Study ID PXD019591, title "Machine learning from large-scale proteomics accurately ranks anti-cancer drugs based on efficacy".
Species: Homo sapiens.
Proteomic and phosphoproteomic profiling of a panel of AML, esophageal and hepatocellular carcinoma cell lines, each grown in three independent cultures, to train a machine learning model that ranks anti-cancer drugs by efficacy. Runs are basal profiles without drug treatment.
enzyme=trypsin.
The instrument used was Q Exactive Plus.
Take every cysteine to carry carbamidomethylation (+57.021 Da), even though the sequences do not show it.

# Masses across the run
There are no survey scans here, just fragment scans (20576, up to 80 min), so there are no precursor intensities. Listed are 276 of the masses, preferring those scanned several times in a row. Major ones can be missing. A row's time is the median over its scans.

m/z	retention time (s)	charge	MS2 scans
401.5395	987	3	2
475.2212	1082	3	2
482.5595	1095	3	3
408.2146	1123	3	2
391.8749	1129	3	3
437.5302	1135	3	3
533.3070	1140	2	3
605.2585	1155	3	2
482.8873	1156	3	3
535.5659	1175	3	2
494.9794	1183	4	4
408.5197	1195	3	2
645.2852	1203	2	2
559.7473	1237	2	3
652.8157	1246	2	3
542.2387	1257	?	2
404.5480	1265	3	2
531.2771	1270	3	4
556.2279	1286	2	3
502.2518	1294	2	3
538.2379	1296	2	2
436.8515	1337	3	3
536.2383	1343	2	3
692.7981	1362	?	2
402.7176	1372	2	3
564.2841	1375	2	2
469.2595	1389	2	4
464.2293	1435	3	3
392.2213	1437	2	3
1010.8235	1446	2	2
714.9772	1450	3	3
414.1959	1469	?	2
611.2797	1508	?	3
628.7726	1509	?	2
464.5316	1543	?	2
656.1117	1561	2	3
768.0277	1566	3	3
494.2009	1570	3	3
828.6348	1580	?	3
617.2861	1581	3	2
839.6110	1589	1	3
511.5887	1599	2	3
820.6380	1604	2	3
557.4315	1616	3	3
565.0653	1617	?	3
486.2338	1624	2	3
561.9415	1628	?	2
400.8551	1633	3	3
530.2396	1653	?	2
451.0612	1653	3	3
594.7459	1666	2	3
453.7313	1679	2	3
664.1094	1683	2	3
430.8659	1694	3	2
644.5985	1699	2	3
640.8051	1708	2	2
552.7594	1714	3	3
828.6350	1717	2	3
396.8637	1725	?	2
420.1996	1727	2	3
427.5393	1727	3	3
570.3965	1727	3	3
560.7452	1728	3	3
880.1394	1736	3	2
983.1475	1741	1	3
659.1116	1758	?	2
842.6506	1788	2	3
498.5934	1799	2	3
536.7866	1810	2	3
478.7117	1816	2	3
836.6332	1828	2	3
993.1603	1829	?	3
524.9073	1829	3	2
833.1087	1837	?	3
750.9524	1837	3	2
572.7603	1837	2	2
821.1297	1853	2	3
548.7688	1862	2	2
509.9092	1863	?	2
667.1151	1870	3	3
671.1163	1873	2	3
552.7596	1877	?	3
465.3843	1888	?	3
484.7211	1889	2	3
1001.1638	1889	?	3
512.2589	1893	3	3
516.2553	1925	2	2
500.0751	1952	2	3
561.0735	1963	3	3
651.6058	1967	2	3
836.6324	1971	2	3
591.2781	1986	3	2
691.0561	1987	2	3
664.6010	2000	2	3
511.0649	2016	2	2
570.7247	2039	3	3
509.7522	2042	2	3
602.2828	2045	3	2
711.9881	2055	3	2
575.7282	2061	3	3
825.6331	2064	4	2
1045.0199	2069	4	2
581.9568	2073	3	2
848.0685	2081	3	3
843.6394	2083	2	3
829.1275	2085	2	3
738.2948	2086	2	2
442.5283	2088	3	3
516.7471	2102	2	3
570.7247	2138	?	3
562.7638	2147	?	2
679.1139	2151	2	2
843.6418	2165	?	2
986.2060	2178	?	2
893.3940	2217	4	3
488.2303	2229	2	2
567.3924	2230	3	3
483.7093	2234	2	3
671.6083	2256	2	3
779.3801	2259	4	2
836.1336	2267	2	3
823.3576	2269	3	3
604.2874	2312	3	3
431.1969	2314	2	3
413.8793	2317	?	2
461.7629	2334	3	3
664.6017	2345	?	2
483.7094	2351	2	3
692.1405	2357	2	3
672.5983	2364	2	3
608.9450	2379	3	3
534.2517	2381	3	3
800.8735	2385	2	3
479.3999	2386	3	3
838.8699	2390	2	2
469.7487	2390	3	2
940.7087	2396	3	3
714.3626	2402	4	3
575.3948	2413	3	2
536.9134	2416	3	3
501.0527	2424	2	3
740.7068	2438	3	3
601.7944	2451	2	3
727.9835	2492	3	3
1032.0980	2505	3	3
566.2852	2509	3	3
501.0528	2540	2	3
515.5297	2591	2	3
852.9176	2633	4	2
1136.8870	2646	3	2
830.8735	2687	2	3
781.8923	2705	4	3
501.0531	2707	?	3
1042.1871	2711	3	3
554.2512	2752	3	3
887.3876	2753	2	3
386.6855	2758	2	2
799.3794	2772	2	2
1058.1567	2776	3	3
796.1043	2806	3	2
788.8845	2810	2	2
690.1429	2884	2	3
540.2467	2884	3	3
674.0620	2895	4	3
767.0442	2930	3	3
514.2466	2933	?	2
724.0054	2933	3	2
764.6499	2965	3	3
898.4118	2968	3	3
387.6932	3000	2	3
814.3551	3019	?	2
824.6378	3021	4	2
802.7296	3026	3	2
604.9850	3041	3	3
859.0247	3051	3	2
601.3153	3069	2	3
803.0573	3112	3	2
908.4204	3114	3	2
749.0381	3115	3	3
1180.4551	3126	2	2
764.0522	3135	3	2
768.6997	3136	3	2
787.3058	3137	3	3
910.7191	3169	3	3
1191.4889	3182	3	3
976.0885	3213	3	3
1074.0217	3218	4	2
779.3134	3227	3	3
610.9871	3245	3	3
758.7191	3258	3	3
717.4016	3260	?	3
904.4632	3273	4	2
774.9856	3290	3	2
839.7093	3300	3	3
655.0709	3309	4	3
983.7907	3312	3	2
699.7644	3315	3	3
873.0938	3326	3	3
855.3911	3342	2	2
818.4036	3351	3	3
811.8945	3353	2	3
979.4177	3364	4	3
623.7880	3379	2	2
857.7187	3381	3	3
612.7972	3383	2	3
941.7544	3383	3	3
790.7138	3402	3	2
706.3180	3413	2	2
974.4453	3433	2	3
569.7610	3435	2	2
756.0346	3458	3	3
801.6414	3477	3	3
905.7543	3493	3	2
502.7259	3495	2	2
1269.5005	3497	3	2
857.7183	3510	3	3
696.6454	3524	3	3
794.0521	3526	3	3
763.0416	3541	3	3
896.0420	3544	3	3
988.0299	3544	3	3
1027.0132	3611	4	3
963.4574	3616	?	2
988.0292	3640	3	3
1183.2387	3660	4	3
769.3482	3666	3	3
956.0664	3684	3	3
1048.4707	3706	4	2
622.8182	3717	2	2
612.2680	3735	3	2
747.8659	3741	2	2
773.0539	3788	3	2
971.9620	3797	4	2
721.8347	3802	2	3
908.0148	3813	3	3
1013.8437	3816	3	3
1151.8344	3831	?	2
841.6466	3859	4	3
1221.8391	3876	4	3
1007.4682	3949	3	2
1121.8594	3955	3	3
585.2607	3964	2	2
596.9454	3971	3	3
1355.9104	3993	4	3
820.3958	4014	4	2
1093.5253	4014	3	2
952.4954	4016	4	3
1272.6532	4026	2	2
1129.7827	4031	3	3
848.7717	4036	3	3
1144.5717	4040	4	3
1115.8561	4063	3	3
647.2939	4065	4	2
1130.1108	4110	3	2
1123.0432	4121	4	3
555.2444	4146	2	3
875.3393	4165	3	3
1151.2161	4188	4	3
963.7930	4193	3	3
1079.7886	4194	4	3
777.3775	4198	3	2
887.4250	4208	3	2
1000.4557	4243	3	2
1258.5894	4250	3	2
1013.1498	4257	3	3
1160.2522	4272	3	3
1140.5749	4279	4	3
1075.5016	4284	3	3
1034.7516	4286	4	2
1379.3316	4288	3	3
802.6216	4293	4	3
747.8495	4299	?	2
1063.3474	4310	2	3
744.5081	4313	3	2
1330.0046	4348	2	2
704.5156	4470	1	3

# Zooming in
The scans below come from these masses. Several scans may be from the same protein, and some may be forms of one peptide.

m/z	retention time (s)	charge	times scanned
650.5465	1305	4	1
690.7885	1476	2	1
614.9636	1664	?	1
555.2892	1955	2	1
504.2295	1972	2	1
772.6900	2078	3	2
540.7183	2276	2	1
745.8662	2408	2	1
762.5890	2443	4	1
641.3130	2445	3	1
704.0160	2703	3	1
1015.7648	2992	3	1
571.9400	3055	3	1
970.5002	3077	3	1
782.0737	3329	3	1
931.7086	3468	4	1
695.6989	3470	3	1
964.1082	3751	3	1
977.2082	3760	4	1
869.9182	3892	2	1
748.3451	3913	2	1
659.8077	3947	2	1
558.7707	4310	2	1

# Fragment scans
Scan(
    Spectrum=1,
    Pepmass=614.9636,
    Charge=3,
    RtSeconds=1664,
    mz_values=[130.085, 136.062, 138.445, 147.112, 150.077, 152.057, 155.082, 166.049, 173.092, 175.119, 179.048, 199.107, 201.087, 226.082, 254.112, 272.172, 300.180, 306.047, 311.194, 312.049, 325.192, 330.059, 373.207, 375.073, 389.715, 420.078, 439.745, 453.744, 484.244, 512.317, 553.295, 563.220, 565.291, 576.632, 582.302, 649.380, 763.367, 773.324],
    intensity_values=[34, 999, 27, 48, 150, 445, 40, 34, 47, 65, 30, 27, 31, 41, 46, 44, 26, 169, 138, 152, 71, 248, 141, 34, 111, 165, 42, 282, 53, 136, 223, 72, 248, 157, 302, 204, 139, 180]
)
Peptide matches:
* LRLEHEQASQPT(ph)PEK, probability 95%
Protein: Dystrobrevin alpha (DTNA, Q9Y4J8) (or a close relative)
Peak annotations: 147.11 y1+ | 373.21 y3+ | 512.32 b4+ | 649.38 b5+ | 325.19 b5++ | 389.72 b6++ | 453.74 b7++ | 130.09 y1-NH3+ | 553.30 y5-H3PO4+ | 484.24 y9-H3PO4++ | 582.30 precursor-H3PO4+++

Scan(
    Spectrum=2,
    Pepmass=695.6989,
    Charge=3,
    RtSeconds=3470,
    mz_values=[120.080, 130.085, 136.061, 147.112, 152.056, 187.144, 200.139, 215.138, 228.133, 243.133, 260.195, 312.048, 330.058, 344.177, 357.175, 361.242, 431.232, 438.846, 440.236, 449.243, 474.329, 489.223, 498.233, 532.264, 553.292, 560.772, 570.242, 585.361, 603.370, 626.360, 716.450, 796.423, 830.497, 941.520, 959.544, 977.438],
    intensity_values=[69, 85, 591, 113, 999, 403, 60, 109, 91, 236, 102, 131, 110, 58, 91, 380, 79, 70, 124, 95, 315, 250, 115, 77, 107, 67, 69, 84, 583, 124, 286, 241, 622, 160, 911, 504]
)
Peptide matches:
* VSRLS(ph)TSTTIENIEITIK, probability 25%
* VS(ph)RLSTSTTIENIEITIK, probability 20%
* VSRLSTS(ph)TTIENIEITIK, probability 20%
* VSRLSTST(ph)TIENIEITIK, probability 15%
These differ only in where the modification sits.
Protein: Gamma-adducin (ADD3, Q9UEY8), if the peptide is right
Peak annotations (top candidate): 147.11 y1+ | 260.20 y2+ | 361.24 y3+ | 474.33 y4+ | 603.37 y5+ | 716.45 y6+ | 830.50 y7+ | 959.54 y8+ | 130.09 y1-NH3+ | 585.36 y5-H2O+ | 941.52 y8-H2O+ | 626.36 b6-H3PO4+ | 498.23 b9-H2O++ | 187.14 int. TI-CO | 200.14 int. NI-CO | 215.14 int. TI | 228.13 int. NI | 243.13 int. IE | 357.18 int. IEN

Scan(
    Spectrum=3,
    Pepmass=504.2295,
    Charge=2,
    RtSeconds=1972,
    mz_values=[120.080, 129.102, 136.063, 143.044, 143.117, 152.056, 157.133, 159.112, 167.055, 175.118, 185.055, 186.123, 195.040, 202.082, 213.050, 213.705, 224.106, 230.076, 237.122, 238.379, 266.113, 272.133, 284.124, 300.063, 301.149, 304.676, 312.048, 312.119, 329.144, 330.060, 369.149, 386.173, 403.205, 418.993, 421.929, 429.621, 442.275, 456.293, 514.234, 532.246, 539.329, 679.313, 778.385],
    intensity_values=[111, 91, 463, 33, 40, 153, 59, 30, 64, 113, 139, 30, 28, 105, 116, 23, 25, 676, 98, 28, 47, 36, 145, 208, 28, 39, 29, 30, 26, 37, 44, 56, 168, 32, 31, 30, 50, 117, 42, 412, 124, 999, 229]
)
Peptide matches:
* DNVFENNR, probability 99%
Protein: MICAL-like protein 1 (MICALL1, Q8N3F8)
Peak annotations: 175.12 y1+ | 403.21 y3+ | 532.25 y4+ | 679.31 y5+ | 778.39 y6+ | 230.08 b2+ | 329.14 b3+ | 272.13 y2-NH3+ | 386.17 y3-NH3+ | 514.23 y4-H2O+ | 213.05 b2-NH3+ | 312.12 b3-NH3+ | 202.08 a2+ | 301.15 a3+ | 120.08 immonium F

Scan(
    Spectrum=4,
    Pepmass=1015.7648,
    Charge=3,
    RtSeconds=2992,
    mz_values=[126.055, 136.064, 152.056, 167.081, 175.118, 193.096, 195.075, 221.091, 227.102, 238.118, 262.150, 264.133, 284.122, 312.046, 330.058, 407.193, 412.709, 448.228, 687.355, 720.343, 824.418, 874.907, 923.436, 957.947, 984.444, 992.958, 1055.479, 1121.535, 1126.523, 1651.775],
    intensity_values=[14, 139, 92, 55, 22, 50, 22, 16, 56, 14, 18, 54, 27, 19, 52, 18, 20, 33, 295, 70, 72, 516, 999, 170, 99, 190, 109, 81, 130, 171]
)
Peptide matches:
* GYDSGPEGGAAAS(ph)PPPDAELAACHPAAWSR, probability 98%
Protein: Proline-rich protein 36 (PRR36, Q9H6K5)
Peak annotations: 175.12 y1+ | 262.15 y2+ | 448.23 y3+ | 687.36 y6+ | 824.42 y7+ | 412.71 y7++ | 984.44 y8+ | 1055.48 y9+ | 1126.52 y10+ | 720.34 y13++ | 874.91 y16++ | 923.44 y17++ | 221.09 b2+ | 957.95 y18-H3PO4++ | 193.10 a2+ | 227.10 int. PE | 284.12 int. GPE | 407.19 int. PPPD

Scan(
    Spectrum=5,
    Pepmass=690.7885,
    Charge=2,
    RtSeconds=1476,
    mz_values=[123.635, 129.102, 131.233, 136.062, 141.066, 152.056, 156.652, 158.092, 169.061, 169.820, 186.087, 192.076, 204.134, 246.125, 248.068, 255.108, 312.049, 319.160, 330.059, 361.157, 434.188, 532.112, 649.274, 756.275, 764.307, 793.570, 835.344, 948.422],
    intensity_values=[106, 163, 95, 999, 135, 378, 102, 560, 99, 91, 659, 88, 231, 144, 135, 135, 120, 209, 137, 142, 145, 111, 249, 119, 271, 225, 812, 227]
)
Peptide matches:
* NASCLADSQDN(deam)GK, probability 99%
Protein: Ephexin-1 (NGEF, Q8N5V2)
Peak annotations: 204.13 y2+ | 319.16 y3+ | 434.19 y4+ | 649.27 y6+ | 764.31 y7+ | 835.34 y8+ | 948.42 y9+ | 186.09 b2+ | 129.10 y1-H2O+ | 169.06 b2-NH3+ | 255.11 b3-H2O+ | 158.09 a2+ | 248.07 int. SC

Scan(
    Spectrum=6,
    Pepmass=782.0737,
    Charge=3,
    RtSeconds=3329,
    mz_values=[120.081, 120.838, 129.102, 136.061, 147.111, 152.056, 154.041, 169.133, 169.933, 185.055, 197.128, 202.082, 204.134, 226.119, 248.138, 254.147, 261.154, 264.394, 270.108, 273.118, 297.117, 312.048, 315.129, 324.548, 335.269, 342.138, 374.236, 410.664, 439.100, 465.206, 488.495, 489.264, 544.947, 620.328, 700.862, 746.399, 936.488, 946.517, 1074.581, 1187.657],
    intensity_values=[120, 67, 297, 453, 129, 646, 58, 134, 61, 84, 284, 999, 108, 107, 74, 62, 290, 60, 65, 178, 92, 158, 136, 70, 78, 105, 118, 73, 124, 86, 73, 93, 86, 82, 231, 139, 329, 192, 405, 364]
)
Peptide matches:
* SNASLTNNQNLIQSLKEDLNK, probability 99%
Protein: Nucleoprotein TPR (TPR, P12270)
Peak annotations: 147.11 y1+ | 261.15 y2+ | 374.24 y3+ | 489.26 y4+ | 746.40 y6+ | 946.52 y8+ | 1074.58 y9+ | 1187.66 y10+ | 936.49 y16++ | 202.08 b2+ | 273.12 b3+ | 129.10 y1-H2O+ | 185.06 b2-NH3+ | 342.14 b4-H2O+

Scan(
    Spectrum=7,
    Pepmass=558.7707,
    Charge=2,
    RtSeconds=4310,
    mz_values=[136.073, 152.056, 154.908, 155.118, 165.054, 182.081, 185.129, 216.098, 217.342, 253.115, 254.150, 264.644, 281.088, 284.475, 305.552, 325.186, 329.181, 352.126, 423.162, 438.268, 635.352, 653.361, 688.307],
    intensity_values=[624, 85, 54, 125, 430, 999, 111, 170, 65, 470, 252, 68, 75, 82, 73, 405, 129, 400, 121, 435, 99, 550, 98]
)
Peptide matches:
* S(ph)LAALSQIAY, probability 99%
Protein: Isoform 3 of Caldesmon (CALD1, Q05682-3)
Peak annotations: 182.08 y1+ | 253.12 y2+ | 281.09 b2+ | 352.13 b3+ | 423.16 b4+ | 254.15 b3-H3PO4+ | 325.19 b4-H3PO4+ | 438.27 b5-H3PO4+ | 653.36 b7-H3PO4+ | 185.13 int. LA | 216.10 int. SQ | 329.18 int. LSQ | 136.07 immonium Y

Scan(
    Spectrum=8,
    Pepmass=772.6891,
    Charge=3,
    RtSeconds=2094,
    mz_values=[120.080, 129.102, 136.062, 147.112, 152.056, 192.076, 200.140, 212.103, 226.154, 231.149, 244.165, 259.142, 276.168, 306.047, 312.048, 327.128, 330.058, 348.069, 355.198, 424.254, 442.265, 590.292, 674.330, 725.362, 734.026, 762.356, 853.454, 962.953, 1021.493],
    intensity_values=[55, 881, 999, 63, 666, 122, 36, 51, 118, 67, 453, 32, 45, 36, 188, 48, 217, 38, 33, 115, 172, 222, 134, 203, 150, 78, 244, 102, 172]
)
Peptide matches:
* KFSGFSAKPNN(deam)S(ph)GEAPSSPTPK, probability 60%
* KFSGFSAKPN(deam)NS(ph)GEAPSSPTPK, probability 25%
Protein: DNA ligase 3 (LIG3, P49916)
Peak annotations (top candidate): 147.11 y1+ | 244.17 y2+ | 442.27 y4+ | 276.17 b2+ | 725.36 b7+ | 853.45 b8+ | 590.29 b11++ | 129.10 y1-H2O+ | 226.15 y2-H2O+ | 424.25 y4-H2O+ | 259.14 b2-NH3+ | 327.13 int. PNN(deam) | 120.08 immonium F

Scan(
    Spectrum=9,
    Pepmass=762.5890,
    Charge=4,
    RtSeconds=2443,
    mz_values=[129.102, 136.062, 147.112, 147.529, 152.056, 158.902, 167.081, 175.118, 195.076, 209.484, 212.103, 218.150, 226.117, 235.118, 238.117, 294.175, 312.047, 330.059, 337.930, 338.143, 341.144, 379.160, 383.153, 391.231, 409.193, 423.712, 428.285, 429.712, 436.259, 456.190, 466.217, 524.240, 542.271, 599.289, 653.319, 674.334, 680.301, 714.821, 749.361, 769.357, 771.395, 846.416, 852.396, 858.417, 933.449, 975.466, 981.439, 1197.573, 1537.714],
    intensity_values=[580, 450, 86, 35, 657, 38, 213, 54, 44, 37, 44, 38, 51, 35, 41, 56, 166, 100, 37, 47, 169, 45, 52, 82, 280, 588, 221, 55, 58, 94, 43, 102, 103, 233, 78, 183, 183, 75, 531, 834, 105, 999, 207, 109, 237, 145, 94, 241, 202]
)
Peptide matches:
* DRHPPAPSPQNPQDPS(ph)PDTSPPTCPFK, probability 98%
Protein: DENN domain-containing protein 2B (DENND2B, P78524)
Peak annotations: 147.11 y1+ | 391.23 y3+ | 749.36 y6+ | 846.42 y7+ | 423.71 y7++ | 933.45 y8+ | 409.19 b3+ | 674.33 b6+ | 771.40 b7+ | 858.42 b8+ | 429.71 b8++ | 542.27 b10++ | 1197.57 b11+ | 599.29 b11++ | 1537.71 b14+ | 769.36 b14++ | 129.10 y1-H2O+ | 852.40 b16-H3PO4++ | 212.10 int. NP | 226.12 int. PQ | 235.12 int. HP | 341.14 int. PQD | 456.19 int. PPTC | 680.30 int. PQNPQD

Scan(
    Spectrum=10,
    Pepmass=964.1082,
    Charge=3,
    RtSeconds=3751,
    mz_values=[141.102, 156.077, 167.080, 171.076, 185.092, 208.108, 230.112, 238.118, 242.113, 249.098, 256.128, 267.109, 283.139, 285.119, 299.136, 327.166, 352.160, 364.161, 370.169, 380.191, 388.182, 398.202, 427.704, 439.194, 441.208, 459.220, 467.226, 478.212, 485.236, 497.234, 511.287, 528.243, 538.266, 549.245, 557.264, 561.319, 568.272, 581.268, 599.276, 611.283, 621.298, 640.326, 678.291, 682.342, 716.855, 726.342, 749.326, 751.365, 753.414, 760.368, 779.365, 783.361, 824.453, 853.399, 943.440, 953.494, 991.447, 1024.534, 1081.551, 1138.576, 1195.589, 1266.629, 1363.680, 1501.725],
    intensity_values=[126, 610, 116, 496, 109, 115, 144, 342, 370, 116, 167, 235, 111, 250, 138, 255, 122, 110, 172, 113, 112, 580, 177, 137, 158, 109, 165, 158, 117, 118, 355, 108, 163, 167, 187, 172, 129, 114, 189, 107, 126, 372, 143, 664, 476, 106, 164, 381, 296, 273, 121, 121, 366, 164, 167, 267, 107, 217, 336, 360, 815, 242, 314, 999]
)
Peptide matches:
* S(ph)TAPSAAASASASAAASSPAGGGAEALELLEH, probability 35%
* STAPSAAASASASAAASS(ph)PAGGGAEALELLEH, probability 15%
* STAPSAAAS(ph)ASASAAASSPAGGGAEALELLEH, probability 10%
* ST(ph)APSAAASASASAAASSPAGGGAEALELLEH, probability 10%
These differ only in where the modification sits.
Protein: Transcription intermediary factor 1-beta (TRIM28, Q13263), if the peptide is right
Peak annotations (top candidate): 156.08 y1+ | 285.12 y2+ | 398.20 y3+ | 511.29 y4+ | 640.33 y5+ | 753.41 y6+ | 824.45 y7+ | 953.49 y8+ | 1024.53 y9+ | 1081.55 y10+ | 1138.58 y11+ | 1195.59 y12+ | 1266.63 y13+ | 1363.68 y14+ | 682.34 y14++ | 267.11 y2-H2O+ | 380.19 y3-H2O+ | 716.86 y15-H2O++ | 760.37 y16-H2O++ | 171.08 b2-H3PO4+ | 242.11 b3-H3PO4+ | 497.23 b6-H3PO4+ | 568.27 b7-H3PO4+ | 726.34 b9-H3PO4+ | 167.08 int. PS-H2O | 185.09 int. PS | 230.11 int. SAA | 238.12 int. APS-H2O | 256.13 int. APS | 283.14 int. PAGG | 327.17 int. APSA | 485.24 int. PSAAAS

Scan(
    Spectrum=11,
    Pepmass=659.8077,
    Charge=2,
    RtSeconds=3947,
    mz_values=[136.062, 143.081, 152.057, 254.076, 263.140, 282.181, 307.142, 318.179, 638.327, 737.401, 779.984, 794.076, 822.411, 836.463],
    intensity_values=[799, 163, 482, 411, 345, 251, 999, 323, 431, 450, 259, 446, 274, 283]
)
Peptide matches:
* DSS(ph)LVVAFICK, probability 50%
* DS(ph)SLVVAFICK, probability 40%
These differ only in where the modification sits.
Protein: Zinc phosphodiesterase ELAC protein 2 (ELAC2, Q9BQ52)
Peak annotations (top candidate): 307.14 y2+ | 638.33 y5+ | 737.40 y6+ | 836.46 y7+ | 318.18 int. VAF

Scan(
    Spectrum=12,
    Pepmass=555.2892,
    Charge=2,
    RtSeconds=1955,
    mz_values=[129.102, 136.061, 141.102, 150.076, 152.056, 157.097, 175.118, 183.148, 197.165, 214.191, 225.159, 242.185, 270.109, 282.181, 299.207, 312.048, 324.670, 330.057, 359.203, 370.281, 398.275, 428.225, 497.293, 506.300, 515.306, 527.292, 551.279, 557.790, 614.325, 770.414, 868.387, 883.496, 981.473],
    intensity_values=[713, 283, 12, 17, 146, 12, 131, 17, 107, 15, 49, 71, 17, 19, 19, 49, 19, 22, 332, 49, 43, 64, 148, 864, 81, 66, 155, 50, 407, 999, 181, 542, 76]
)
Peptide matches:
* KLGVSVS(ph)PSR, probability 98%
Protein: Zinc finger CCCH domain-containing protein 18 (ZC3H18, Q86VM9)
Peak annotations: 175.12 y1+ | 359.20 y3+ | 868.39 y8+ | 981.47 y9+ | 242.19 b2+ | 299.21 b3+ | 398.28 b4+ | 428.23 y4-H3PO4+ | 527.29 y5-H3PO4+ | 614.33 y6-H3PO4+ | 770.41 y8-H3PO4+ | 883.50 y9-H3PO4+ | 225.16 b2-NH3+ | 282.18 b3-NH3+ | 214.19 a2+ | 370.28 a4+ | 506.30 precursor-H3PO4++ | 129.10 int. GV-CO | 157.10 int. GV

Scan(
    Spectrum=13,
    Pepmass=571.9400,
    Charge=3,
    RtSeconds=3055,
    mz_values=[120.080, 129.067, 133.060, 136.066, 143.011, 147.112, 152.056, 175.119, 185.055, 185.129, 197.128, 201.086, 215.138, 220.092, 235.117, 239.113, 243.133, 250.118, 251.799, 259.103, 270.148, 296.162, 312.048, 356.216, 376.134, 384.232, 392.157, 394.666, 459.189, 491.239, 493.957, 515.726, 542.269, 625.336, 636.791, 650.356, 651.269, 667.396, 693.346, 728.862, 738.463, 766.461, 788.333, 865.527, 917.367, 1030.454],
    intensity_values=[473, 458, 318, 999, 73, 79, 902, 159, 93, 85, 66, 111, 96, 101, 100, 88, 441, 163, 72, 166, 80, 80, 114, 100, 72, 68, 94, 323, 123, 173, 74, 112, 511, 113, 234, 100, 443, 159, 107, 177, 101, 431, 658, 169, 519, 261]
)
Peptide matches:
* GAEALELLEHCGVCR, probability 99%
Protein: Transcription intermediary factor 1-beta (TRIM28, Q13263)
Peak annotations: 175.12 y1+ | 491.24 y4+ | 651.27 y5+ | 788.33 y6+ | 394.67 y6++ | 917.37 y7+ | 459.19 y7++ | 1030.45 y8+ | 515.73 y8++ | 636.79 y10++ | 693.35 y11++ | 728.86 y12++ | 129.07 b2+ | 356.22 int. LEL

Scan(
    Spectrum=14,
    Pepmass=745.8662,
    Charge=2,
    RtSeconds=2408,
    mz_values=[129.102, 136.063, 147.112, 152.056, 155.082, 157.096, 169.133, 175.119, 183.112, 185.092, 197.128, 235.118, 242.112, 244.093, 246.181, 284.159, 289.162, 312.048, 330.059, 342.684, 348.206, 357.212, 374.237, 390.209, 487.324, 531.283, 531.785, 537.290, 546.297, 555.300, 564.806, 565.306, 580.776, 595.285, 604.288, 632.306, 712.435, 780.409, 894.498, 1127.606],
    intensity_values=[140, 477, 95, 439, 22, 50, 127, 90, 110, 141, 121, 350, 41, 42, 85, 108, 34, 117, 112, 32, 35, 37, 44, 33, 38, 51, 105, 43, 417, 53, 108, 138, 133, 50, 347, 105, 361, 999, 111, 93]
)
Peptide matches:
* VPSPGSSS(ph)PQLQVK, probability 55%
* VPSPGS(ph)SSPQLQVK, probability 25%
* VPSPGSS(ph)SPQLQVK, probability 20%
These differ only in where the modification sits.
Protein: MICAL-like protein 1 (MICALL1, Q8N3F8)
Peak annotations (top candidate): 147.11 y1+ | 246.18 y2+ | 374.24 y3+ | 487.32 y4+ | 712.44 y6+ | 604.29 y11++ | 197.13 b2+ | 284.16 b3+ | 129.10 y1-H2O+ | 357.21 y3-NH3+ | 555.30 y11-H3PO4++ | 595.29 y11-H2O++ | 169.13 a2+ | 242.11 int. SPG

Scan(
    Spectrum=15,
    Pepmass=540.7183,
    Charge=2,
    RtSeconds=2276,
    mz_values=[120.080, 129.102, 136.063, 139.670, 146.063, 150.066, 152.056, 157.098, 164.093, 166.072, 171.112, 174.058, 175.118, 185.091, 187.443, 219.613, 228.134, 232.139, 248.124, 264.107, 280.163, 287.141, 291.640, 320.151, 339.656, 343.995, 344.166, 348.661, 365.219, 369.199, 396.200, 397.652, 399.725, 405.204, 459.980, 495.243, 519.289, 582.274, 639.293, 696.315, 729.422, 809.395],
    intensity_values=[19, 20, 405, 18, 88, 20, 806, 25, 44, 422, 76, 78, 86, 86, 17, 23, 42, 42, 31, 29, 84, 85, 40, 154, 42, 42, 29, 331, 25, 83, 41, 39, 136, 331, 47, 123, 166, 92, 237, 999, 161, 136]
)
Peptide matches:
* (ac)-MLGGSGS(ph)HGR, probability 98%
Protein: Isoform 3 of Caldesmon (CALD1, Q05682-3)
Peak annotations: 175.12 y1+ | 232.14 y2+ | 369.20 y3+ | 397.65 y8++ | 174.06 b1+ | 287.14 b2+ | 344.17 b3+ | 495.24 y5-H3PO4+ | 248.12 y5-H3PO4++ | 582.27 y6-H3PO4+ | 291.64 y6-H3PO4++ | 639.29 y7-H3PO4+ | 320.15 y7-H3PO4++ | 696.32 y8-H3PO4+ | 348.66 y8-H3PO4++ | 809.40 y9-H3PO4+ | 405.20 y9-H3PO4++ | 146.06 a1+ | 171.11 int. LG | 228.13 int. LGG

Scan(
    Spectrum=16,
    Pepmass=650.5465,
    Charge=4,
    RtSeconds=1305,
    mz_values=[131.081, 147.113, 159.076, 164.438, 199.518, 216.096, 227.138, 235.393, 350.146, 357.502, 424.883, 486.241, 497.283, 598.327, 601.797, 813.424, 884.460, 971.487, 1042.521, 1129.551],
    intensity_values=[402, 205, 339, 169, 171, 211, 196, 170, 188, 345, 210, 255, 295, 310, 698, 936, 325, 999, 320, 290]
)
Peptide matches:
* ASNTST(ph)PTKGNTETSASASQTNHVK, probability 35%
* ASNTS(ph)TPTKGNTETSASASQTNHVK, probability 20%
* ASNT(ph)STPTKGNTETSASASQTNHVK, probability 10%
* ASNTSTPT(ph)KGNTETSASASQTNHVK, probability 10%
These differ only in where the modification sits.
Protein: Cyclin-dependent kinase 13 (CDK13, Q14004), if the peptide is right
Peak annotations (top candidate): 147.11 y1+ | 497.28 y4+ | 598.33 y5+ | 813.42 y7+ | 884.46 y8+ | 971.49 y9+ | 486.24 y9++ | 1042.52 y10+ | 1129.55 y11+ | 159.08 b2+ | 131.08 a2+ | 216.10 int. NT

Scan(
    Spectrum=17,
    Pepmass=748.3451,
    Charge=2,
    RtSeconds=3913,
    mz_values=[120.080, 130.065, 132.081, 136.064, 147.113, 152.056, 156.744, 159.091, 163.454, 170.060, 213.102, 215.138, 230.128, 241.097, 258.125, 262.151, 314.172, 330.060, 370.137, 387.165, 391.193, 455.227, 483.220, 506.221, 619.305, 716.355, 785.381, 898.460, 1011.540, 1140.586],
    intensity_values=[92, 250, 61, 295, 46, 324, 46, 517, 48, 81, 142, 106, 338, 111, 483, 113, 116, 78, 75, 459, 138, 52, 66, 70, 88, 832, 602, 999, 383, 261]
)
Peptide matches:
* WAELLS(ph)PLDESR, probability 99%
Protein: Proline-rich protein 36 (PRR36, Q9H6K5)
Peak annotations: 262.15 y2+ | 391.19 y3+ | 506.22 y4+ | 619.31 y5+ | 716.36 y6+ | 258.13 b2+ | 387.17 b3+ | 785.38 y7-H3PO4+ | 898.46 y8-H3PO4+ | 1011.54 y9-H3PO4+ | 1140.59 y10-H3PO4+ | 230.13 a2+ | 314.17 int. AEL | 159.09 immonium W

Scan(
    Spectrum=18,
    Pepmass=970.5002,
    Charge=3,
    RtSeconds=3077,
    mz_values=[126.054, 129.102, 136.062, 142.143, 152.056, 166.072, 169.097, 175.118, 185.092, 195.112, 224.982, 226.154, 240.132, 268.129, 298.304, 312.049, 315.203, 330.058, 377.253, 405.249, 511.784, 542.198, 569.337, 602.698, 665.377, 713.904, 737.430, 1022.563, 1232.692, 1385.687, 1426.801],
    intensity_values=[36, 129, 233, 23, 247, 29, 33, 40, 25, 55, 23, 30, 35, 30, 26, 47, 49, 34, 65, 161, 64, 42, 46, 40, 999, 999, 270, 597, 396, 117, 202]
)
Peptide matches:
* S(ph)KPSN(deam)GLPPSPTPAAPPPLPSTPAPPVTR, probability 85%
Protein: DENN domain-containing protein 2B (DENND2B, P78524)
Peak annotations: 175.12 y1+ | 569.34 y5+ | 737.43 y7+ | 1022.56 y10+ | 511.78 y10++ | 1232.69 y12+ | 665.38 y13++ | 1426.80 y14+ | 713.90 y14++ | 1385.69 b15-H3PO4+ | 169.10 int. PA | 185.09 int. PS | 195.11 int. PP | 226.15 int. KP | 240.13 int. PAA | 405.25 int. PPPL

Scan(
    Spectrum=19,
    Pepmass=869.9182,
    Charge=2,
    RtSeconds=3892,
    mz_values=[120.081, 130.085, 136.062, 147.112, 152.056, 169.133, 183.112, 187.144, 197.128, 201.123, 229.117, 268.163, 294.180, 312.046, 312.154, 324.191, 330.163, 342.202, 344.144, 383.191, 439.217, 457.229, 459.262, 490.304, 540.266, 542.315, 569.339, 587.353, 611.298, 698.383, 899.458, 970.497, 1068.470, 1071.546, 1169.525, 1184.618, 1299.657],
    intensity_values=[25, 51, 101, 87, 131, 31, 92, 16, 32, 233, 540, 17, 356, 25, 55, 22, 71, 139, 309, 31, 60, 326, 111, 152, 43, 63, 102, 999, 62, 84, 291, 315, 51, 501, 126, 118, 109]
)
Peptide matches:
* LDLDLTADS(ph)QPPVFK, probability 99%
Protein: Transcription intermediary factor 1-beta (TRIM28, Q13263)
Peak annotations: 147.11 y1+ | 294.18 y2+ | 490.30 y4+ | 587.35 y5+ | 1068.47 y9+ | 1169.53 y10+ | 229.12 b2+ | 342.20 b3+ | 457.23 b4+ | 130.09 y1-NH3+ | 698.38 y6-NH3+ | 899.46 y8-H3PO4+ | 970.50 y9-H3PO4+ | 1071.55 y10-H3PO4+ | 1184.62 y11-H3PO4+ | 1299.66 y12-H3PO4+ | 324.19 b3-H2O+ | 439.22 b4-H2O+ | 201.12 a2+ | 169.13 int. PV-CO | 197.13 int. PV | 312.15 int. DLT-H2O | 330.16 int. DLT | 344.14 int. DLD | 120.08 immonium F

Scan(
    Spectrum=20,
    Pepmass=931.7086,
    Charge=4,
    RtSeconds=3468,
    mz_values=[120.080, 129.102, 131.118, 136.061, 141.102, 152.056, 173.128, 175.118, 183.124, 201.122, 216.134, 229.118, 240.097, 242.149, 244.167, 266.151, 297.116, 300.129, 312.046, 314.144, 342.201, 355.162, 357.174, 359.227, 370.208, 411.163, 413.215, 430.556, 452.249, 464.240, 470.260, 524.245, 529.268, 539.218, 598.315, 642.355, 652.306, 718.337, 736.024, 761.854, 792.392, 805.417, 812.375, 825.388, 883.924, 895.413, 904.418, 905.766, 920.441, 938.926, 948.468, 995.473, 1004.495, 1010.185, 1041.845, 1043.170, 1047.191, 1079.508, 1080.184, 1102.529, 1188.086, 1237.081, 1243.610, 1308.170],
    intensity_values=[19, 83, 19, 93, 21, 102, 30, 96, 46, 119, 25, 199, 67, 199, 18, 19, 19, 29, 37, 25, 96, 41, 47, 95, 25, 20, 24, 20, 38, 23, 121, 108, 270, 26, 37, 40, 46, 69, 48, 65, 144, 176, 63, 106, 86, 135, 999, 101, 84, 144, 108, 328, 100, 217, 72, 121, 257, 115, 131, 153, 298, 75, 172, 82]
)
Peptide matches:
* LDLQQGQNLLQGLSKLS(ph)PSTSGPHSHDYLPQER, probability 95%
Protein: Helicase MOV-10 (MOV10, Q9HCE1)
Peak annotations: 175.12 y1+ | 529.27 y4+ | 642.36 y5+ | 805.42 y6+ | 920.44 y7+ | 718.34 y12++ | 761.85 y13++ | 812.38 y14++ | 904.42 y16++ | 1237.08 y22++ | 229.12 b2+ | 342.20 b3+ | 470.26 b4+ | 598.32 b5+ | 895.41 y16-H2O++ | 938.93 y17-H3PO4++ | 995.47 y18-H3PO4++ | 1188.09 y22-H3PO4++ | 452.25 b4-H2O+ | 201.12 a2+ | 216.13 int. SK | 242.15 int. LQ | 300.13 int. GQN | 314.14 int. QQG | 355.16 int. PQE | 357.17 int. DLQ | 370.21 int. LQQ | 413.22 int. GQNL

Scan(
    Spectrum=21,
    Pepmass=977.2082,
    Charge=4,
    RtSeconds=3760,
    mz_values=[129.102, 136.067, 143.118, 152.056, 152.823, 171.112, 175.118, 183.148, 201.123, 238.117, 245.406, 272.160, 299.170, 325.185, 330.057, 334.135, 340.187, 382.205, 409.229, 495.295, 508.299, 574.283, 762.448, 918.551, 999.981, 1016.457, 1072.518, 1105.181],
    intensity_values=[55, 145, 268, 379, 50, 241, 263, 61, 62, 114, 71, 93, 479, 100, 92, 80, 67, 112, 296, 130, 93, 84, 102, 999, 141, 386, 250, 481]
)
Peptide matches:
* GLQLT(ph)PGIGGMQQHFFDDEDRTVPST(ph)PTLVVPHR, probability 55%
* GLQLT(ph)PGIGGMQQHFFDDEDRTVPS(ph)TPTLVVPHR, probability 20%
* GLQLT(ph)PGIGGMQQHFFDDEDRT(ph)VPSTPTLVVPHR, probability 15%
These differ only in where the modification sits.
Protein: Nucleoprotein TPR (TPR, P12270)
Peak annotations (top candidate): 175.12 y1+ | 409.23 y3+ | 508.30 y4+ | 918.55 y8+ | 999.98 y17++ | 1105.18 y29+++ | 171.11 b2+ | 299.17 b3+ | 495.30 b5-H3PO4+ | 762.45 b8-H3PO4+ | 143.12 a2+ | 201.12 int. TV | 325.19 int. PGIG | 382.21 int. PGIGG

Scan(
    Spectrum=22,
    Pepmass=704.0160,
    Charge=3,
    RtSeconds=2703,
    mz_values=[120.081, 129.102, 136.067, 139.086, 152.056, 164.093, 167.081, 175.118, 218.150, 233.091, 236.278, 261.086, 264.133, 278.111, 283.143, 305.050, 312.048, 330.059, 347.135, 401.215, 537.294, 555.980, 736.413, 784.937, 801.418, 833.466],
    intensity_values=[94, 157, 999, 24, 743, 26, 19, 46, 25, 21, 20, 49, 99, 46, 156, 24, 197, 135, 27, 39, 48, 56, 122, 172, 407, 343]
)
Peptide matches:
* YNS(ph)PPTQLSLKPNSQSLR, probability 90%
Protein: DENN domain-containing protein 2B (DENND2B, P78524)
Peak annotations: 175.12 y1+ | 801.42 y7+ | 401.22 y7++ | 736.41 y13++ | 784.94 y14++ | 833.47 y15++ | 555.98 y15+++ | 278.11 b2+ | 261.09 b2-NH3+ | 347.14 b3-H3PO4+

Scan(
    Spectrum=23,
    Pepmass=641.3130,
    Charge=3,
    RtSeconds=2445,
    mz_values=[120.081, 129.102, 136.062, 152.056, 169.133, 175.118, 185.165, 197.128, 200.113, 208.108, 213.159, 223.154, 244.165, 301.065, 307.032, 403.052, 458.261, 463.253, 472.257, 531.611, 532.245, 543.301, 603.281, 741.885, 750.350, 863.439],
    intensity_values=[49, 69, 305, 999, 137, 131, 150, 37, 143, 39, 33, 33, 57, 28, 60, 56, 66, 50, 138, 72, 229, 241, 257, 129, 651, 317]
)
Peptide matches:
* QIEEM(ox)QRQLFMEPAR, probability 90%
Protein: Isoform 2 of Exostosin-2 (EXT2, Q93063-2)
Peak annotations: 175.12 y1+ | 472.26 y4+ | 603.28 y5+ | 750.35 y6+ | 863.44 y7+ | 120.08 immonium F

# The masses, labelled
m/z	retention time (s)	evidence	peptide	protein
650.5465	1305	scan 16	ASNTST(ph)PTKGNTETSASASQTNHVK (only a guess)	CDK13, if the peptide is right
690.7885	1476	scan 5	NASCLADSQDN(deam)GK	NGEF
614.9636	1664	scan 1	LRLEHEQASQPT(ph)PEK	DTNA (or a close relative)
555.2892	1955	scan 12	KLGVSVS(ph)PSR	ZC3H18
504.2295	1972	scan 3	DNVFENNR	MICALL1
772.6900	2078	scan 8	KFSGFSAKPNN(deam)S(ph)GEAPSSPTPK (uncertain)	LIG3
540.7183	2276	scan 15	(ac)-MLGGSGS(ph)HGR	CALD1
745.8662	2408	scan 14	VPSPGSSS(ph)PQLQVK (site uncertain)	MICALL1
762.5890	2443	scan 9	DRHPPAPSPQNPQDPS(ph)PDTSPPTCPFK	DENND2B
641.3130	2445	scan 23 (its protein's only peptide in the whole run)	QIEEM(ox)QRQLFMEPAR	EXT2 (rests on one peptide)
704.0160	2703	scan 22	YNS(ph)PPTQLSLKPNSQSLR	DENND2B
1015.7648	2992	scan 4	GYDSGPEGGAAAS(ph)PPPDAELAACHPAAWSR	PRR36
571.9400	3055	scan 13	GAEALELLEHCGVCR	TRIM28
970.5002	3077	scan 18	S(ph)KPSN(deam)GLPPSPTPAAPPPLPSTPAPPVTR	DENND2B
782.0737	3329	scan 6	SNASLTNNQNLIQSLKEDLNK	TPR
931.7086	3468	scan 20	LDLQQGQNLLQGLSKLS(ph)PSTSGPHSHDYLPQER	MOV10
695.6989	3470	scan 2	VSRLS(ph)TSTTIENIEITIK (only a guess)	ADD3, if the peptide is right
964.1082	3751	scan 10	S(ph)TAPSAAASASASAAASSPAGGGAEALELLEH (only a guess)	TRIM28, if the peptide is right
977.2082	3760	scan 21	GLQLT(ph)PGIGGMQQHFFDDEDRTVPST(ph)PTLVVPHR (site uncertain)	TPR
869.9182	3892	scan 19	LDLDLTADS(ph)QPPVFK	TRIM28
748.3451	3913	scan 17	WAELLS(ph)PLDESR	PRR36
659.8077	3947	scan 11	DSS(ph)LVVAFICK (site uncertain)	ELAC2
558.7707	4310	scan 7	S(ph)LAALSQIAY	CALD1

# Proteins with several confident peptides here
- Scans 3 and 14: 2 peptides of MICAL-like protein 1 (MICALL1, Q8N3F8). These scans cover residues 57-64 and 614-627 of its 863 residues.
- Scans 4 and 17: 2 peptides of Proline-rich protein 36 (PRR36, Q9H6K5). These scans cover residues 1135-1164 and 1305-1316 of its 1346 residues.
- Scans 6 and 21: 2 peptides of Nucleoprotein TPR (TPR, P12270). These scans cover residues 1385-1405 and 2112-2145 of its 2363 residues.
- Scans 7 and 15: 2 peptides of Isoform 3 of Caldesmon (CALD1, Q05682-3). These scans cover residues 1-10 and 12-21 of its 558 residues.
- Scans 9, 18 and 22: 3 peptides of DENN domain-containing protein 2B (DENND2B, P78524). These scans cover residues 69-95, 404-432 and 537-554 of its 1137 residues.
- Scans 13 and 19: 2 peptides of Transcription intermediary factor 1-beta (TRIM28, Q13263). These scans cover residues 55-69 and 493-507 of its 835 residues. Scan 10 may belong here too.